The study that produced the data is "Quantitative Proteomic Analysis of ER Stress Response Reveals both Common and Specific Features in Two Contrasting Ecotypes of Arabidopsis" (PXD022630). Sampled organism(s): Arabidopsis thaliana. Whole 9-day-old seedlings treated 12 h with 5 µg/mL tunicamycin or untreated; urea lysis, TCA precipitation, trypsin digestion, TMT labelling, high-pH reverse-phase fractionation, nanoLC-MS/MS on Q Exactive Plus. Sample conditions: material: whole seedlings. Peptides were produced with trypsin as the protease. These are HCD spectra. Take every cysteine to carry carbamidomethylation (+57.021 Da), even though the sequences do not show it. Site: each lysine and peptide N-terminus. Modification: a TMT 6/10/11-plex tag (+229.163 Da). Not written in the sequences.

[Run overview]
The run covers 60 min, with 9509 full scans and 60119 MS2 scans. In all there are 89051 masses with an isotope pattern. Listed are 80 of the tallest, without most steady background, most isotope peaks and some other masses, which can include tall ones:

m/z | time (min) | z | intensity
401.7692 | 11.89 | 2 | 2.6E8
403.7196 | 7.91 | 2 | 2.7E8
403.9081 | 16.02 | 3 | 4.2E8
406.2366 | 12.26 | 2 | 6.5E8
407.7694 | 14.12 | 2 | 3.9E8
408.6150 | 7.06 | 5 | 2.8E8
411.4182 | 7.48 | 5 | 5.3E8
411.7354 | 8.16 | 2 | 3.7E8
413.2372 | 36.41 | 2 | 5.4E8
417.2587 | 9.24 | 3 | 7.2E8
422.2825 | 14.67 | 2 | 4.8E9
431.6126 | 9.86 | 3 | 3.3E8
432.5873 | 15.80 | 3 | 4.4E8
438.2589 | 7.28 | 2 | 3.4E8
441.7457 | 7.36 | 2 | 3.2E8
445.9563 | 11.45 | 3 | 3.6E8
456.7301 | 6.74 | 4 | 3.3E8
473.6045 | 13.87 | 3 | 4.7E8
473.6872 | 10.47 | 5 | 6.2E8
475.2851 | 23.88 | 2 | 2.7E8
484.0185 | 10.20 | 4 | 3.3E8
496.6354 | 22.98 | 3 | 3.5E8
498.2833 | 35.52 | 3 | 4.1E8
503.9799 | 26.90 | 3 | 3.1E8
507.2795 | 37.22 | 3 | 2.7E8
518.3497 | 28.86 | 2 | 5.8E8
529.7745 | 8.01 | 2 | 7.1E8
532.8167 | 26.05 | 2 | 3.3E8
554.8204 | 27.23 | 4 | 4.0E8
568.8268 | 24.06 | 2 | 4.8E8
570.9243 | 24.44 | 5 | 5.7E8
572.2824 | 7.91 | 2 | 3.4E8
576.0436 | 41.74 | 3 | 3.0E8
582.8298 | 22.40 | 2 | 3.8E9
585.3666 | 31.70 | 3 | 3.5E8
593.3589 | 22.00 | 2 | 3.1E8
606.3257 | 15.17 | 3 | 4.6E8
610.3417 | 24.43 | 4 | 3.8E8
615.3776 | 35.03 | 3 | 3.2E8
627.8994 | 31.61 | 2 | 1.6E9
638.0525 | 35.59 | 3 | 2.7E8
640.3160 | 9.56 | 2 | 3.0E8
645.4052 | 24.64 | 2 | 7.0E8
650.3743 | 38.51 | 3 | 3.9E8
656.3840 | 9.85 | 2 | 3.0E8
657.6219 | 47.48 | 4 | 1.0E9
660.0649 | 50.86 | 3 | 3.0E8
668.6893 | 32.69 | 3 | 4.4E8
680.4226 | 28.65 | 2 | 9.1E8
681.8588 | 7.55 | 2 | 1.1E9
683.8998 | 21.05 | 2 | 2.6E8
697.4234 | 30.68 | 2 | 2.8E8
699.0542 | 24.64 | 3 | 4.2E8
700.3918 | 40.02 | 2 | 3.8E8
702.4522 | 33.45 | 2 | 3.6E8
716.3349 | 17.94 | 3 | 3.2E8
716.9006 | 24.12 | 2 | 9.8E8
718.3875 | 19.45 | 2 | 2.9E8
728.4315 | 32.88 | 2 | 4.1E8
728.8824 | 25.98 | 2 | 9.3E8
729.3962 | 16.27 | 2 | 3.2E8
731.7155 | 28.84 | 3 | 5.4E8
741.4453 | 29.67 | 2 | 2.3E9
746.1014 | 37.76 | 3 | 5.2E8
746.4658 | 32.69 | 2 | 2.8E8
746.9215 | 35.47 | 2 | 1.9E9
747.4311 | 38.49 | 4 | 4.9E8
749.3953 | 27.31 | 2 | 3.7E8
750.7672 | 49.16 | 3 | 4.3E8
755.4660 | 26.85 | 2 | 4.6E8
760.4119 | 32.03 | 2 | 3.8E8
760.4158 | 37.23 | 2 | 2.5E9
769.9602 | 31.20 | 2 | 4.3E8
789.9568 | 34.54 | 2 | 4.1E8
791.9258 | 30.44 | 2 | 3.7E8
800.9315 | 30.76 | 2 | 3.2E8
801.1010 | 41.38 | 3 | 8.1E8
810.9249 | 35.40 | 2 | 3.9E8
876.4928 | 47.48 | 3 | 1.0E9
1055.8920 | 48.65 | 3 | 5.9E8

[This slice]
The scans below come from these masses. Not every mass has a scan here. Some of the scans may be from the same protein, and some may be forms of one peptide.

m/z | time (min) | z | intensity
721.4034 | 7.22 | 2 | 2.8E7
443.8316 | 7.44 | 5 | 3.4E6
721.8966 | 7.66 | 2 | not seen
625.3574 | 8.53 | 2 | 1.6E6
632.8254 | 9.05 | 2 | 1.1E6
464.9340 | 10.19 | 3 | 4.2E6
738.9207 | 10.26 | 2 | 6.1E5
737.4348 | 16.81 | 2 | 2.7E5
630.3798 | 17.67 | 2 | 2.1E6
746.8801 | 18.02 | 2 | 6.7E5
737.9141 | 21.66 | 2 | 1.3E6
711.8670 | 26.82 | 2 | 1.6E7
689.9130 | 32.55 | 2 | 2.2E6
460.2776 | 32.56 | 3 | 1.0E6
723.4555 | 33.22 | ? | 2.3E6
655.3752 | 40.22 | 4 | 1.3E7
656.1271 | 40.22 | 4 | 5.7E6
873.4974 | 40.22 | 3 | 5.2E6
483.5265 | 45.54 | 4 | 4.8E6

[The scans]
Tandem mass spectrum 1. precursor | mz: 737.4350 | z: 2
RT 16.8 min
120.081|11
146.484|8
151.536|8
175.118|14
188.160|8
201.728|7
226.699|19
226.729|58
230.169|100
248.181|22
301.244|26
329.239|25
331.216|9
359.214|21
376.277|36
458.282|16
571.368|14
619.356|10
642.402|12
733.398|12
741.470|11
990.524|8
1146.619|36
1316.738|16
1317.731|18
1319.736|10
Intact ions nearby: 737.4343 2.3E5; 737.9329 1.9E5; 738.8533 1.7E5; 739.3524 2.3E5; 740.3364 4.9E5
Ranking:
1. EVIAVNQDK (prob. 99%)
Source protein: Alpha-galactosidase 2 (AGAL2, Q8RX86)
Fragment assignments:
376.277  y1
619.356  y3
733.398  y4
359.214  b1
458.282  b2
571.368  b3
642.402  b4
741.470  b5
331.216  a1
230.169  cleaved tag

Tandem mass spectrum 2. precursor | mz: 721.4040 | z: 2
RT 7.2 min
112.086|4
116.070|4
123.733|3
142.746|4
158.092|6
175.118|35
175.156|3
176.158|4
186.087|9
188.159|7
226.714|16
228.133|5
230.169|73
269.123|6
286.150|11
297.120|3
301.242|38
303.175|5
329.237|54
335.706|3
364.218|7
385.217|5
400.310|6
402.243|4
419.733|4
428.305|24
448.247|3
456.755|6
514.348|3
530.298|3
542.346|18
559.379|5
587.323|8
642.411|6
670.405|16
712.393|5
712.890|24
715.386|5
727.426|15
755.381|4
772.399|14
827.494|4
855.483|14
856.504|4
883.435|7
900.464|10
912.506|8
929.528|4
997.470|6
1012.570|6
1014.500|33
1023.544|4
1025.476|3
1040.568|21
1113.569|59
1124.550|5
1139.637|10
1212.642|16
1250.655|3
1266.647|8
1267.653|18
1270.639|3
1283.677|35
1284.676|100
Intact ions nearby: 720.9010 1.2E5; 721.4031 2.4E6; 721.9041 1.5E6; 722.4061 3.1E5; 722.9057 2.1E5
Ranking:
1. VVNQGQGQVQR (prob. 99%)
Source protein: Calmodulin-like protein 12 (CML12, P25071)
Fragment assignments:
175.118  y1
303.175  y2
402.243  y3
530.298  y4
587.323  y5
715.386  y6
772.399  y7
900.464  y8
1014.500  y9
1113.569  y10
329.237  b1
428.305  b2
542.346  b3
670.405  b4
727.426  b5
855.483  b6
912.506  b7
1040.568  b8
1139.637  b9
158.092  y1-NH3
286.150  y2-NH3
385.217  y3-NH3
755.381  y7-NH3
883.435  y8-NH3
997.470  y9-NH3
1023.544  b8-NH3
1250.655  b10-NH3
301.242  a1
400.310  a2
514.348  a3
642.411  a4
827.494  a6
1012.570  a8
712.393  precursor-H2O^2+
712.890  precursor-NH3^2+
186.087  int(QG)
228.133  int(QV)
112.086  immonium R-NH3
230.169  cleaved tag

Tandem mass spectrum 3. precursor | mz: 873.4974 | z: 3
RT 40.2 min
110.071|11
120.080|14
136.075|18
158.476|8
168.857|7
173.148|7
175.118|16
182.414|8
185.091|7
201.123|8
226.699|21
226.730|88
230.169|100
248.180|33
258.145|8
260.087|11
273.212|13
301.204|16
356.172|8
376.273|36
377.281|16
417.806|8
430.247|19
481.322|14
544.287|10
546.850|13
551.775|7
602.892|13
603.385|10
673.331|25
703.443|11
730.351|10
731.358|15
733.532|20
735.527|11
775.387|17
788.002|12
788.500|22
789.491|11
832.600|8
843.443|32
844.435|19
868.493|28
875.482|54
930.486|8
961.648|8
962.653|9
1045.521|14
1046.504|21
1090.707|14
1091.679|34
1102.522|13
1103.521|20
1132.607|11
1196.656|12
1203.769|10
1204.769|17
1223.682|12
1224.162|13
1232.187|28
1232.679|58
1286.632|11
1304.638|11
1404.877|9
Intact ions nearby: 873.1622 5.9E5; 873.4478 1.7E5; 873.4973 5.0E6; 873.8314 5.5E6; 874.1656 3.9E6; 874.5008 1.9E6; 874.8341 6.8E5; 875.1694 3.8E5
Ranking:
1. AENEGLSDGLSLIEEVKK (prob. 99%)
Source protein: Thylakoid lumenal 29 kDa protein, chloroplastic (TL29, P82281)
Fragment assignments:
376.273  y1
733.532  y2
832.600  y3
961.648  y4
481.322  y4^2+
1090.707  y5
1203.769  y6
301.204  b1
430.247  b2
544.287  b3
673.331  b4
730.351  b5
843.443  b6
930.486  b7
1045.521  b8
1102.522  b9
273.212  a1
258.145  int(GLS)
260.087  int(SDG)
230.169  cleaved tag
377.281  y1 M+1
844.435  b6 M+1
962.653  y4 M+1

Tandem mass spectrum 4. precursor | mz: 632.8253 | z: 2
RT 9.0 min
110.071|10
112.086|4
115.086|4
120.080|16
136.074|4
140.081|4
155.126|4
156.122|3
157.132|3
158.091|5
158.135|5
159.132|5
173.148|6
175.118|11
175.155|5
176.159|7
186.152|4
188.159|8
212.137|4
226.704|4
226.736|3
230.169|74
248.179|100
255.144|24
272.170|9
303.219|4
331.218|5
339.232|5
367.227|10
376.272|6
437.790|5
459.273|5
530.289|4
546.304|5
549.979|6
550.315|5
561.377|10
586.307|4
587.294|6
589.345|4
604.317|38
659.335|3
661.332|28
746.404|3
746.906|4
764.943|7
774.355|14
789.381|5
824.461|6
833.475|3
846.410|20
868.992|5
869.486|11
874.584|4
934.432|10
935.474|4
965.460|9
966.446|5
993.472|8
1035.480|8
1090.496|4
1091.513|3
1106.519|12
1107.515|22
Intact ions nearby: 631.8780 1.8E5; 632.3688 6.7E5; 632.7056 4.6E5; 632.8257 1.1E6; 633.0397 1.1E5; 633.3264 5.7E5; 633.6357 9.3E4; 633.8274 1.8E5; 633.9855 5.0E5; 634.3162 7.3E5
Ranking:
1. TGASDQGFPR (prob. 99%)
Source protein: Metal ion-binding protein (At3g62010, F4IX22)
Fragment assignments:
175.118  y1
272.170  y2
604.317  y5
934.432  y9
331.218  b1
459.273  b3
546.304  b4
661.332  b5
789.381  b6
846.410  b7
993.472  b8
158.091  y1-NH3
255.144  y2-NH3
587.294  y5-NH3
303.219  a1
112.086  immonium R-NH3
120.080  immonium F
230.169  cleaved tag

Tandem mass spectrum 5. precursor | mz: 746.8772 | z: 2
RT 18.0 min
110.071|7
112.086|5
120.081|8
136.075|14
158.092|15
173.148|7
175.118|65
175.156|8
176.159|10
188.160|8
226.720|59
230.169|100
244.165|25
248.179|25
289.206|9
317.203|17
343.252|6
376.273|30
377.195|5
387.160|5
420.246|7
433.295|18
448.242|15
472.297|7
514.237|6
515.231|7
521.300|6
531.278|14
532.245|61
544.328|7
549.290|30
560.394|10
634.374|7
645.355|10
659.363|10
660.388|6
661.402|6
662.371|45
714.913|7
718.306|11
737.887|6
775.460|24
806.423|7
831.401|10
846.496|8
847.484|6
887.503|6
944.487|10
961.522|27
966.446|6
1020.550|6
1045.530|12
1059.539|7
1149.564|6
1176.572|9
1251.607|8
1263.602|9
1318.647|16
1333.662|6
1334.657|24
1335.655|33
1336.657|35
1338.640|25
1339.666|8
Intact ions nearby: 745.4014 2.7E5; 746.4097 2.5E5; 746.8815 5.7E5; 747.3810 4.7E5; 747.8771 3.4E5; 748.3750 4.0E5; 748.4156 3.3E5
Ranking:
1. SMTLIADQNDR (prob. 90%)
Source protein: Alpha-galactosidase 2 (AGAL2, Q8RX86)
Fragment assignments:
175.118  y1
532.245  y4
718.306  y6
831.401  y7
944.487  y8
1045.530  y9
1176.572  y10
317.203  b1
448.242  b2
549.290  b3
662.371  b4
775.460  b5
846.496  b6
961.522  b7
1318.647  b10
158.092  y1-NH3
387.160  y3-NH3
514.237  y4-H2O
515.231  y4-NH3
531.278  b3-H2O
289.206  a1
420.246  a2
521.300  a3
634.374  a4
737.887  precursor-H2O^2+
112.086  immonium R-NH3
230.169  cleaved tag

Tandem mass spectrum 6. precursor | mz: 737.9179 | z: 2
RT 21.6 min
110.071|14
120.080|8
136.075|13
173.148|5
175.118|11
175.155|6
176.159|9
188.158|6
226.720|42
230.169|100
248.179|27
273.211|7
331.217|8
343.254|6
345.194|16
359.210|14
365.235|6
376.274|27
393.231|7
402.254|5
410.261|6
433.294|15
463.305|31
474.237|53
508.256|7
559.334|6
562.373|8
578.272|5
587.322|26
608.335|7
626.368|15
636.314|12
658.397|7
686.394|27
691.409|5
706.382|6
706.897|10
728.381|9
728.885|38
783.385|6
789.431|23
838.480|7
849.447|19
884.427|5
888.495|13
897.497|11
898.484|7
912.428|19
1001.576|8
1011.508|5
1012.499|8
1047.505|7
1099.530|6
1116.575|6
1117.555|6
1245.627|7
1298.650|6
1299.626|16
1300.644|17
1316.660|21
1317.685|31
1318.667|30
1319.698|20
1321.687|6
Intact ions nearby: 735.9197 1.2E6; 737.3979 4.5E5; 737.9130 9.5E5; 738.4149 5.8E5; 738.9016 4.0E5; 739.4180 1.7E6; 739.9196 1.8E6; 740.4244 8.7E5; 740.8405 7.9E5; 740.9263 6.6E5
Ranking:
1. EDIVYYSK (prob. 90%)
Source protein: Metal ion-binding protein (At3g62010, F4IX22)
Fragment assignments:
376.274  y1
463.305  y2
626.368  y3
789.431  y4
888.495  y5
1001.576  y6
359.210  b1
474.237  b2
587.322  b3
686.394  b4
849.447  b5
1012.499  b6
1099.530  b7
331.217  a1
559.334  a3
658.397  a4
136.075  immonium Y
230.169  cleaved tag

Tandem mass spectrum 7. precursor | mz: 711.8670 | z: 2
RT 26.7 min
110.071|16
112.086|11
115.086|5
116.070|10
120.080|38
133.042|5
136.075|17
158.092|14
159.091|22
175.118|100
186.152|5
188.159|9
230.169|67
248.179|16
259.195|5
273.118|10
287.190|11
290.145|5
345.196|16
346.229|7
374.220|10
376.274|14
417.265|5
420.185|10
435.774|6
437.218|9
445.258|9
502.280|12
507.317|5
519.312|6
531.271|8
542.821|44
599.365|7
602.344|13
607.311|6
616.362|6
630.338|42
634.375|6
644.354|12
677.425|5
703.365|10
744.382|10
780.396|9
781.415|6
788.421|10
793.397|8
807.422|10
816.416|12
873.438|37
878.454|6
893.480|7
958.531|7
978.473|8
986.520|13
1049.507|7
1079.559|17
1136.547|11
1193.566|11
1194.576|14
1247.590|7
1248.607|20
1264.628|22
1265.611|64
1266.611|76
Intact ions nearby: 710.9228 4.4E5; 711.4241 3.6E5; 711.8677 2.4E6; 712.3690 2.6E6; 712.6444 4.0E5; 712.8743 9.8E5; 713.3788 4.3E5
Ranking:
1. GSAGQWGLFDR (prob. 99%)
Source protein: Thylakoid lumenal 29 kDa protein, chloroplastic (TL29, P82281)
Fragment assignments:
175.118  y1
290.145  y2
607.311  y5
793.397  y6
978.473  y8
1049.507  y9
1136.547  y10
287.190  b1
374.220  b2
445.258  b3
502.280  b4
630.338  b5
816.416  b6
873.438  b7
986.520  b8
1248.607  b10
158.092  y1-NH3
273.118  y2-NH3
420.185  y3-NH3
259.195  a1
346.229  a2
417.265  a3
602.344  a5
788.421  a6
958.531  a8
112.086  immonium R-NH3
120.080  immonium F
159.091  immonium W
230.169  cleaved tag

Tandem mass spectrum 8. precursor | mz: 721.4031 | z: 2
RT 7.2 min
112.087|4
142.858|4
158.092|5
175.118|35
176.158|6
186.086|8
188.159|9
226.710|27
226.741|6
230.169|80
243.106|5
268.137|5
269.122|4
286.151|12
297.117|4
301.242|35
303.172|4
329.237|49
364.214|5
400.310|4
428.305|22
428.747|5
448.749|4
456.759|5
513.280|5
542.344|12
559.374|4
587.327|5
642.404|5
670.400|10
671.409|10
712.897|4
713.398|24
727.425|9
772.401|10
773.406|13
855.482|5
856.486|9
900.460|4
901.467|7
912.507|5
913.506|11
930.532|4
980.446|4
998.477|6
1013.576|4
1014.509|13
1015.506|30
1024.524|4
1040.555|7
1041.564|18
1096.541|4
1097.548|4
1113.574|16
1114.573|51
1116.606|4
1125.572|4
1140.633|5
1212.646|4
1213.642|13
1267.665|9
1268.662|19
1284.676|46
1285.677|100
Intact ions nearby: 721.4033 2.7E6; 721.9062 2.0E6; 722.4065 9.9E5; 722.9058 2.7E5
Same precursor as scan 2 and at about the same time. Recurring here: that scan's b8, y1, y2, y5, y7, y8, y9 and y10.
Ranking:
1. VVNQGQGQVQR (prob. 99%)
Source protein: Calmodulin-like protein 12 (CML12, P25071)
Fragment assignments:
175.118  y1
303.172  y2
587.327  y5
772.401  y7
900.460  y8
1014.509  y9
1113.574  y10
329.237  b1
428.305  b2
542.344  b3
670.400  b4
727.425  b5
855.482  b6
912.507  b7
1040.555  b8
1267.665  b10
158.092  y1-NH3
286.151  y2-NH3
513.280  y4-NH3
1096.541  y10-NH3
301.242  a1
400.310  a2
642.404  a4
712.897  precursor-NH3^2+
243.106  int(GQG)
112.087  immonium R-NH3
230.169  cleaved tag
1097.548  y10-NH3 M+1

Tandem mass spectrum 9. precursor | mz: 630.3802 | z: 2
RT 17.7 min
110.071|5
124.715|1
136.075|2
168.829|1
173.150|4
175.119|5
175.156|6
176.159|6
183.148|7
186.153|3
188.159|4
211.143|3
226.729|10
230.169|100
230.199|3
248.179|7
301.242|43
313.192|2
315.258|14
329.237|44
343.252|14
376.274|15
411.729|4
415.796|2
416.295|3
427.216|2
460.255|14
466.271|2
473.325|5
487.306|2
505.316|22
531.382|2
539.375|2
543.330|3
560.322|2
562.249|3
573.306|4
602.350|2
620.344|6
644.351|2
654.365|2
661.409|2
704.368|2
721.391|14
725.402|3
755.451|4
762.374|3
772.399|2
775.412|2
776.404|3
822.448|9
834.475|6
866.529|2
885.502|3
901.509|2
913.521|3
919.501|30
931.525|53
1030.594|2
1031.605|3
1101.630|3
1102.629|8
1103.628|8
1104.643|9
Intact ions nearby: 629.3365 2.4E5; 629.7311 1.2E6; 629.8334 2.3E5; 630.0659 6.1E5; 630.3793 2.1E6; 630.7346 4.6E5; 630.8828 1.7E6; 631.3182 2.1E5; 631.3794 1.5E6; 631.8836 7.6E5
Ranking:
1. VPITDEK (prob. 99%)
Source protein: Metal ion-binding protein (At3g62010, F4IX22)
Fragment assignments:
376.274  y1
505.316  y2
620.344  y3
721.391  y4
834.475  y5
931.525  y6
466.271  y6^2+
329.237  b1
539.375  b3
755.451  b5
487.306  y2-H2O
704.368  y4-NH3
913.521  y6-H2O
301.242  a1
427.216  int(PITD)
230.169  cleaved tag

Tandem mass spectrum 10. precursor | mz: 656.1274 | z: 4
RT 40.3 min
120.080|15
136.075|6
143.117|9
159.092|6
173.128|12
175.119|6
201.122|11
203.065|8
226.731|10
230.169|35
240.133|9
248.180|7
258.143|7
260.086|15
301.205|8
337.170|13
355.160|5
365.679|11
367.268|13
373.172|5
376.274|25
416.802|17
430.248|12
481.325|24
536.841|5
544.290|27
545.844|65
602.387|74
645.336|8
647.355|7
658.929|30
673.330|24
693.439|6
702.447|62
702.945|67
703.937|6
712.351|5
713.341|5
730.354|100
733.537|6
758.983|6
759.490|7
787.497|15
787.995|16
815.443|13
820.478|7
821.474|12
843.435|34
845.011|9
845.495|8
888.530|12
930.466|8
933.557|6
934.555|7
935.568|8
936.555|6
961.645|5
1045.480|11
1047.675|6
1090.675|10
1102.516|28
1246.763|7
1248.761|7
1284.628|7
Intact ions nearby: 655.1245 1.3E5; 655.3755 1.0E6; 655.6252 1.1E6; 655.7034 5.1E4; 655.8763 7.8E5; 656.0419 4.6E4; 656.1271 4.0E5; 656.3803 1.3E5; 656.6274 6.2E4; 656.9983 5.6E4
Ranking:
1. AENEGLSDGLSLIEEVKK picked at isotope +3 (prob. 99%)
Source protein: Thylakoid lumenal 29 kDa protein, chloroplastic (TL29, P82281)
Fragment assignments:
376.274  y1
733.537  y2
367.268  y2^2+
416.802  y3^2+
961.645  y4
481.325  y4^2+
1090.675  y5
545.844  y5^2+
602.387  y6^2+
658.929  y7^2+
702.447  y8^2+
758.983  y9^2+
787.497  y10^2+
845.011  y11^2+
888.530  y12^2+
301.205  b1
430.248  b2
544.290  b3
673.330  b4
730.354  b5
843.435  b6
930.466  b7
1045.480  b8
1102.516  b9
536.841  y5-H2O^2+
693.439  y8-H2O^2+
936.555  y13-NH3^2+
712.351  b5-H2O
1284.628  b11-H2O
645.336  a4
815.443  a6
173.128  int(LS-CO)
201.122  int(LS)
203.065  int(SD)
240.133  int(GLS-H2O)
258.143  int(GLS)
260.086  int(SDG)
373.172  int(GLSD)
230.169  cleaved tag
702.945  y8^2+ M+1
759.490  y9^2+ M+1
787.995  y10^2+ M+1

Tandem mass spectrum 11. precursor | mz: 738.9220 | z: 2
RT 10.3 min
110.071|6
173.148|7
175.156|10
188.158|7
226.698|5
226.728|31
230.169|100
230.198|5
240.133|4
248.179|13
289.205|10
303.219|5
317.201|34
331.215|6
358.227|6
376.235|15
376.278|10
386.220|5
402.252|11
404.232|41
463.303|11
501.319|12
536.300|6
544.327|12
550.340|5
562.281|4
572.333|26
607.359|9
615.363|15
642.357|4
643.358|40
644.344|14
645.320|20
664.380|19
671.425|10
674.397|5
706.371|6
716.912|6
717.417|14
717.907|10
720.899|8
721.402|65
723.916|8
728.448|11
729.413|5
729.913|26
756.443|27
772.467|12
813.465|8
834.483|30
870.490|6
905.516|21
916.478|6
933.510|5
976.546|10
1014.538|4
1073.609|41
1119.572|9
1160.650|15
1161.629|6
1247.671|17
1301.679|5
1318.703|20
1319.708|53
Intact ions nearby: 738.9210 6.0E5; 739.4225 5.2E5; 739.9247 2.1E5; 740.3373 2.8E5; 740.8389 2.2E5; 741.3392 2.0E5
Ranking:
1. SSPAALGGGSSK (prob. 99%)
Source protein: Kinesin-like protein KIN-UA (KINUA, Q9FZ06)
Fragment assignments:
376.278  y1
463.303  y2
550.340  y3
607.359  y4
664.380  y5
721.402  y6
834.483  y7
905.516  y8
976.546  y9
1073.609  y10
1160.650  y11
317.201  b1
404.232  b2
643.358  b5
756.443  b6
813.465  b7
870.490  b8
1014.538  b10
386.220  b2-H2O
289.205  a1
376.235  a2
615.363  a5
728.448  a6
729.913  precursor-H2O^2+
240.133  int(PAA)
230.169  cleaved tag

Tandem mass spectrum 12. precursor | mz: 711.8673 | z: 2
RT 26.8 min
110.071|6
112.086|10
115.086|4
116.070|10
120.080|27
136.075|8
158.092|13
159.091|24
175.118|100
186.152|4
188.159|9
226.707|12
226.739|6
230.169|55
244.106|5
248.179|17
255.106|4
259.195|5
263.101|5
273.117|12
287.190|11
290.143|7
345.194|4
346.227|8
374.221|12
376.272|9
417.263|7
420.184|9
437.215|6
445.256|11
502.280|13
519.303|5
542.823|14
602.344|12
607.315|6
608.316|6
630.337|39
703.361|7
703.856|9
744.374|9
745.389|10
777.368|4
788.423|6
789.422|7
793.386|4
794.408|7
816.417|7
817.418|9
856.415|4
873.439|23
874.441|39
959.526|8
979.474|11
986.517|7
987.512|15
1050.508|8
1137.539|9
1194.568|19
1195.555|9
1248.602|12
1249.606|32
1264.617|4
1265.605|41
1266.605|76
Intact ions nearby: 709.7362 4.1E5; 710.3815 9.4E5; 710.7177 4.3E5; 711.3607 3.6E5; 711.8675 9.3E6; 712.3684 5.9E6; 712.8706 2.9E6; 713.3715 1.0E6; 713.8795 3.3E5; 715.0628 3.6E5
The same precursor as scan 7 and at about the same time. Shared peaks include that scan's b6, b7, b8, b10, y1, y2, y5 and y6.
Ranking:
1. GSAGQWGLFDR (prob. 99%)
Source protein: Thylakoid lumenal 29 kDa protein, chloroplastic (TL29, P82281)
Fragment assignments:
175.118  y1
290.143  y2
437.215  y3
607.315  y5
793.386  y6
287.190  b1
374.221  b2
445.256  b3
502.280  b4
630.337  b5
816.417  b6
873.439  b7
986.517  b8
1248.602  b10
158.092  y1-NH3
273.117  y2-NH3
420.184  y3-NH3
856.415  b7-NH3
259.195  a1
346.227  a2
417.263  a3
602.344  a5
788.423  a6
703.361  precursor-NH3^2+
244.106  int(WG)
263.101  int(FD)
112.086  immonium R-NH3
120.080  immonium F
159.091  immonium W
230.169  cleaved tag
703.856  precursor-NH3^2+ M+1

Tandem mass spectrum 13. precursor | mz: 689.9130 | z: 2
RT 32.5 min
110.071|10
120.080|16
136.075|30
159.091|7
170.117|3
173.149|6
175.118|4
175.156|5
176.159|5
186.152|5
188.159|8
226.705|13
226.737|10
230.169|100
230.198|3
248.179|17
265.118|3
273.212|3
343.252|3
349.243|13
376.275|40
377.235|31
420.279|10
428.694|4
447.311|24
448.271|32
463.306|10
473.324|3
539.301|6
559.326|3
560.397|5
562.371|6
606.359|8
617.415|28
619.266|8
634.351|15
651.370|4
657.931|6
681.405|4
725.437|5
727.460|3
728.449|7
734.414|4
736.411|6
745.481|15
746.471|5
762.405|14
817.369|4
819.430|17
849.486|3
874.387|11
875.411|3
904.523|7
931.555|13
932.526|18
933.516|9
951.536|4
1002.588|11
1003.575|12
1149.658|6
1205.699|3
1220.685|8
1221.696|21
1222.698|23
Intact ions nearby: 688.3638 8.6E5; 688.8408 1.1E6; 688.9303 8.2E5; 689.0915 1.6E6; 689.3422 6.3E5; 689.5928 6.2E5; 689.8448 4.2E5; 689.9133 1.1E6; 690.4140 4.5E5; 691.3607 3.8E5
Ranking:
1. FAWQGIAK (prob. 99%)
Source protein: 5'-3' exoribonuclease 4 (XRN4, Q9FQ04)
Fragment assignments:
376.275  y1
447.311  y2
560.397  y3
617.415  y4
745.481  y5
931.555  y6
1002.588  y7
377.235  b1
448.271  b2
634.351  b3
762.405  b4
819.430  b5
932.526  b6
1003.575  b7
728.449  y5-NH3
349.243  a1
420.279  a2
606.359  a3
734.414  a4
904.523  a6
681.405  precursor-NH3^2+
120.080  immonium F
159.091  immonium W
230.169  cleaved tag
933.516  b6 M+1

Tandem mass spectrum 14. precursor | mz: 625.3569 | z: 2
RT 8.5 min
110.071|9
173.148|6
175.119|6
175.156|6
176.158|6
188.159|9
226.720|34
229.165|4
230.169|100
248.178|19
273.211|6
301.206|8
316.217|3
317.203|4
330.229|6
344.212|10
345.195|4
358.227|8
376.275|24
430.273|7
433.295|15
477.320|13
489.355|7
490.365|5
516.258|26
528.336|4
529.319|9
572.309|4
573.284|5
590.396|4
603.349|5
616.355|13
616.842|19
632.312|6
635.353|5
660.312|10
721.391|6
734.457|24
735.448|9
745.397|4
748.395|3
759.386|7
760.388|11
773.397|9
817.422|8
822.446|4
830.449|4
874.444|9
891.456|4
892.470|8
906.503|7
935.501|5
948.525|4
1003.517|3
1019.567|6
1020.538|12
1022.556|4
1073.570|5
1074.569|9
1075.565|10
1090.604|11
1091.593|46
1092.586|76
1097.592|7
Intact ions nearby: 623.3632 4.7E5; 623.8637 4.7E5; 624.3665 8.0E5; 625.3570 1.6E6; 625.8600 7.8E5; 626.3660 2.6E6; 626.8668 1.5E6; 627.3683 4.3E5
Ranking:
1. NGDGSITK (prob. 95%)
Source protein: Calmodulin-like protein 12 (CML12, P25071)
Fragment assignments:
376.275  y1
477.320  y2
590.396  y3
734.457  y5
906.503  y7
344.212  b1
516.258  b3
573.284  b4
660.312  b5
773.397  b6
874.444  b7
316.217  a1
632.312  a5
745.397  a6
616.355  precursor-H2O^2+
616.842  precursor-NH3^2+
230.169  cleaved tag
735.448  y5 M+1

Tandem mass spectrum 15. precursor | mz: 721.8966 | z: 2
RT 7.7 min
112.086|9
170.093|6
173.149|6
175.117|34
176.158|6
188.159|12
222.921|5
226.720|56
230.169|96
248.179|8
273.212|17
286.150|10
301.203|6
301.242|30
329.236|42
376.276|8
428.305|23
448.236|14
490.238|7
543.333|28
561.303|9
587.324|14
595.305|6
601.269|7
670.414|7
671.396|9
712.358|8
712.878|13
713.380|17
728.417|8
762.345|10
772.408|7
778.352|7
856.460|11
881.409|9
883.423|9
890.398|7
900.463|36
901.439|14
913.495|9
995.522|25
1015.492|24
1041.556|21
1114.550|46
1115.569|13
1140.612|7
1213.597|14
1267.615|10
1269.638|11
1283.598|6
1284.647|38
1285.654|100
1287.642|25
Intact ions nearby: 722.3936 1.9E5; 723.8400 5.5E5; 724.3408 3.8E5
Relative to scan 2, the neutral mass is about 0.99 Da heavier. Shared peaks include scan 2's b1, b2, y1, y5, y7 and y8. Shifted by that mass: scan 2's b3 to 543.333, b4 to 671.396, b5 to 728.417, b6 to 856.460, b7 to 913.495.
Ranking:
1. VVN(+0.98)QGQGQVQR (prob. 99%)
Source protein: Calmodulin-like protein 12 (CML12, P25071)
Fragment assignments:
175.117  y1
587.324  y5
772.408  y7
900.463  y8
1015.492  y9
1114.550  y10
329.236  b1
428.305  b2
543.333  b3
671.396  b4
728.417  b5
856.460  b6
913.495  b7
1041.556  b8
1140.612  b9
286.150  y2-NH3
883.423  y8-NH3
301.242  a1
712.878  precursor-H2O^2+
713.380  precursor-NH3^2+
112.086  immonium R-NH3
230.169  cleaved tag
1115.569  y10 M+1

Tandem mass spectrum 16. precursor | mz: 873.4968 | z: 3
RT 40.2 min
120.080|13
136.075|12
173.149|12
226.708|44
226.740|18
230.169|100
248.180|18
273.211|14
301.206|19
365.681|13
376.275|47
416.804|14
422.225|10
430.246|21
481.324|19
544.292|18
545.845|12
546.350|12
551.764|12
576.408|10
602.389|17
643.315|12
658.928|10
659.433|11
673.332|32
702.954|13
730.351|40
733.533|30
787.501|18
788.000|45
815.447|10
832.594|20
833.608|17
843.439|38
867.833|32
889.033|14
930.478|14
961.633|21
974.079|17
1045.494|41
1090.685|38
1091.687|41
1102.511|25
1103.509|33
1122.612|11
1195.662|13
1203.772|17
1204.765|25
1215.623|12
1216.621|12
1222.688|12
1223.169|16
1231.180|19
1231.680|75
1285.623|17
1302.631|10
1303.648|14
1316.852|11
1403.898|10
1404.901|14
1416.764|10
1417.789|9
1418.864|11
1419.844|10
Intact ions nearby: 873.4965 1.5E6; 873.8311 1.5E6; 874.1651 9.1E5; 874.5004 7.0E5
The same precursor as scan 3 and at about the same time. Shared peaks include that scan's b9, y1, y2, y3, y4, y4^2+, y5 and y6.
Ranking:
1. AENEGLSDGLSLIEEVKK (prob. 99%)
Source protein: Thylakoid lumenal 29 kDa protein, chloroplastic (TL29, P82281)
Fragment assignments:
376.275  y1
733.533  y2
832.594  y3
416.804  y3^2+
961.633  y4
481.324  y4^2+
1090.685  y5
545.845  y5^2+
1203.772  y6
602.389  y6^2+
1316.852  y7
658.928  y7^2+
1403.898  y8
787.501  y10^2+
301.206  b1
430.246  b2
544.292  b3
673.332  b4
730.351  b5
843.439  b6
930.478  b7
1045.494  b8
1102.511  b9
1302.631  b11
1285.623  b11-NH3
273.211  a1
815.447  a6
867.833  precursor-NH3^3+
230.169  cleaved tag
546.350  y5^2+ M+1
659.433  y7^2+ M+1
833.608  y3 M+1
1091.687  y5 M+1
1103.509  b9 M+1
1204.765  y6 M+1
1303.648  b11 M+1
1404.901  y8 M+1

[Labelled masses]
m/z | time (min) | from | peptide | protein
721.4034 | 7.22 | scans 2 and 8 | VVNQGQGQVQR | CML12
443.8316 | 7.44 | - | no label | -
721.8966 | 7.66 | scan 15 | VVN(+0.98)QGQGQVQR | CML12
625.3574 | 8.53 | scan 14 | NGDGSITK | CML12
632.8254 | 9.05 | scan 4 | TGASDQGFPR | Metal ion-binding protein (F4IX22)
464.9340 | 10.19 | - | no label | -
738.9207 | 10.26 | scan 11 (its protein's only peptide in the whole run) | SSPAALGGGSSK | KINUA (rests on one peptide)
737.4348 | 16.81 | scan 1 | EVIAVNQDK | AGAL2
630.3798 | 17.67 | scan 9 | VPITDEK | Metal ion-binding protein (F4IX22)
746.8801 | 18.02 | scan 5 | SMTLIADQNDR | AGAL2
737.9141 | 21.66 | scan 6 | EDIVYYSK | Metal ion-binding protein (F4IX22)
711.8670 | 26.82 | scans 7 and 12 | GSAGQWGLFDR | TL29
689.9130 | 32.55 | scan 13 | FAWQGIAK | XRN4
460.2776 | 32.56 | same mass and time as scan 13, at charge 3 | FAWQGIAK | XRN4
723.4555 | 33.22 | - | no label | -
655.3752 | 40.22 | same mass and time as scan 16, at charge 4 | AENEGLSDGLSLIEEVKK | TL29
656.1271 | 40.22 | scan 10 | AENEGLSDGLSLIEEVKK picked at isotope +3 | TL29
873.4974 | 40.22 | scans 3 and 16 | AENEGLSDGLSLIEEVKK | TL29
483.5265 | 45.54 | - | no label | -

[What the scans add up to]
- Scans 1 and 5: 2 peptides of Alpha-galactosidase 2 (AGAL2, Q8RX86). These scans cover residues 223-233 and 296-304 of its 396 residues.
- Scans 2, 8, 14 and 15: 2 peptides of Calmodulin-like protein 12 (CML12, P25071). These scans cover residues 23-30 and 268-278 of its 324 residues.
- Scans 3, 7, 10, 12 and 16: 2 peptides of Thylakoid lumenal 29 kDa protein, chloroplastic (TL29, P82281). These scans cover residues 149-166 and 218-228 of its 349 residues.
- Scans 4, 6 and 9: 3 peptides of Metal ion-binding protein (At3g62010, F4IX22). These scans cover residues 192-198, 247-256 and 1179-1186 of its 1254 residues.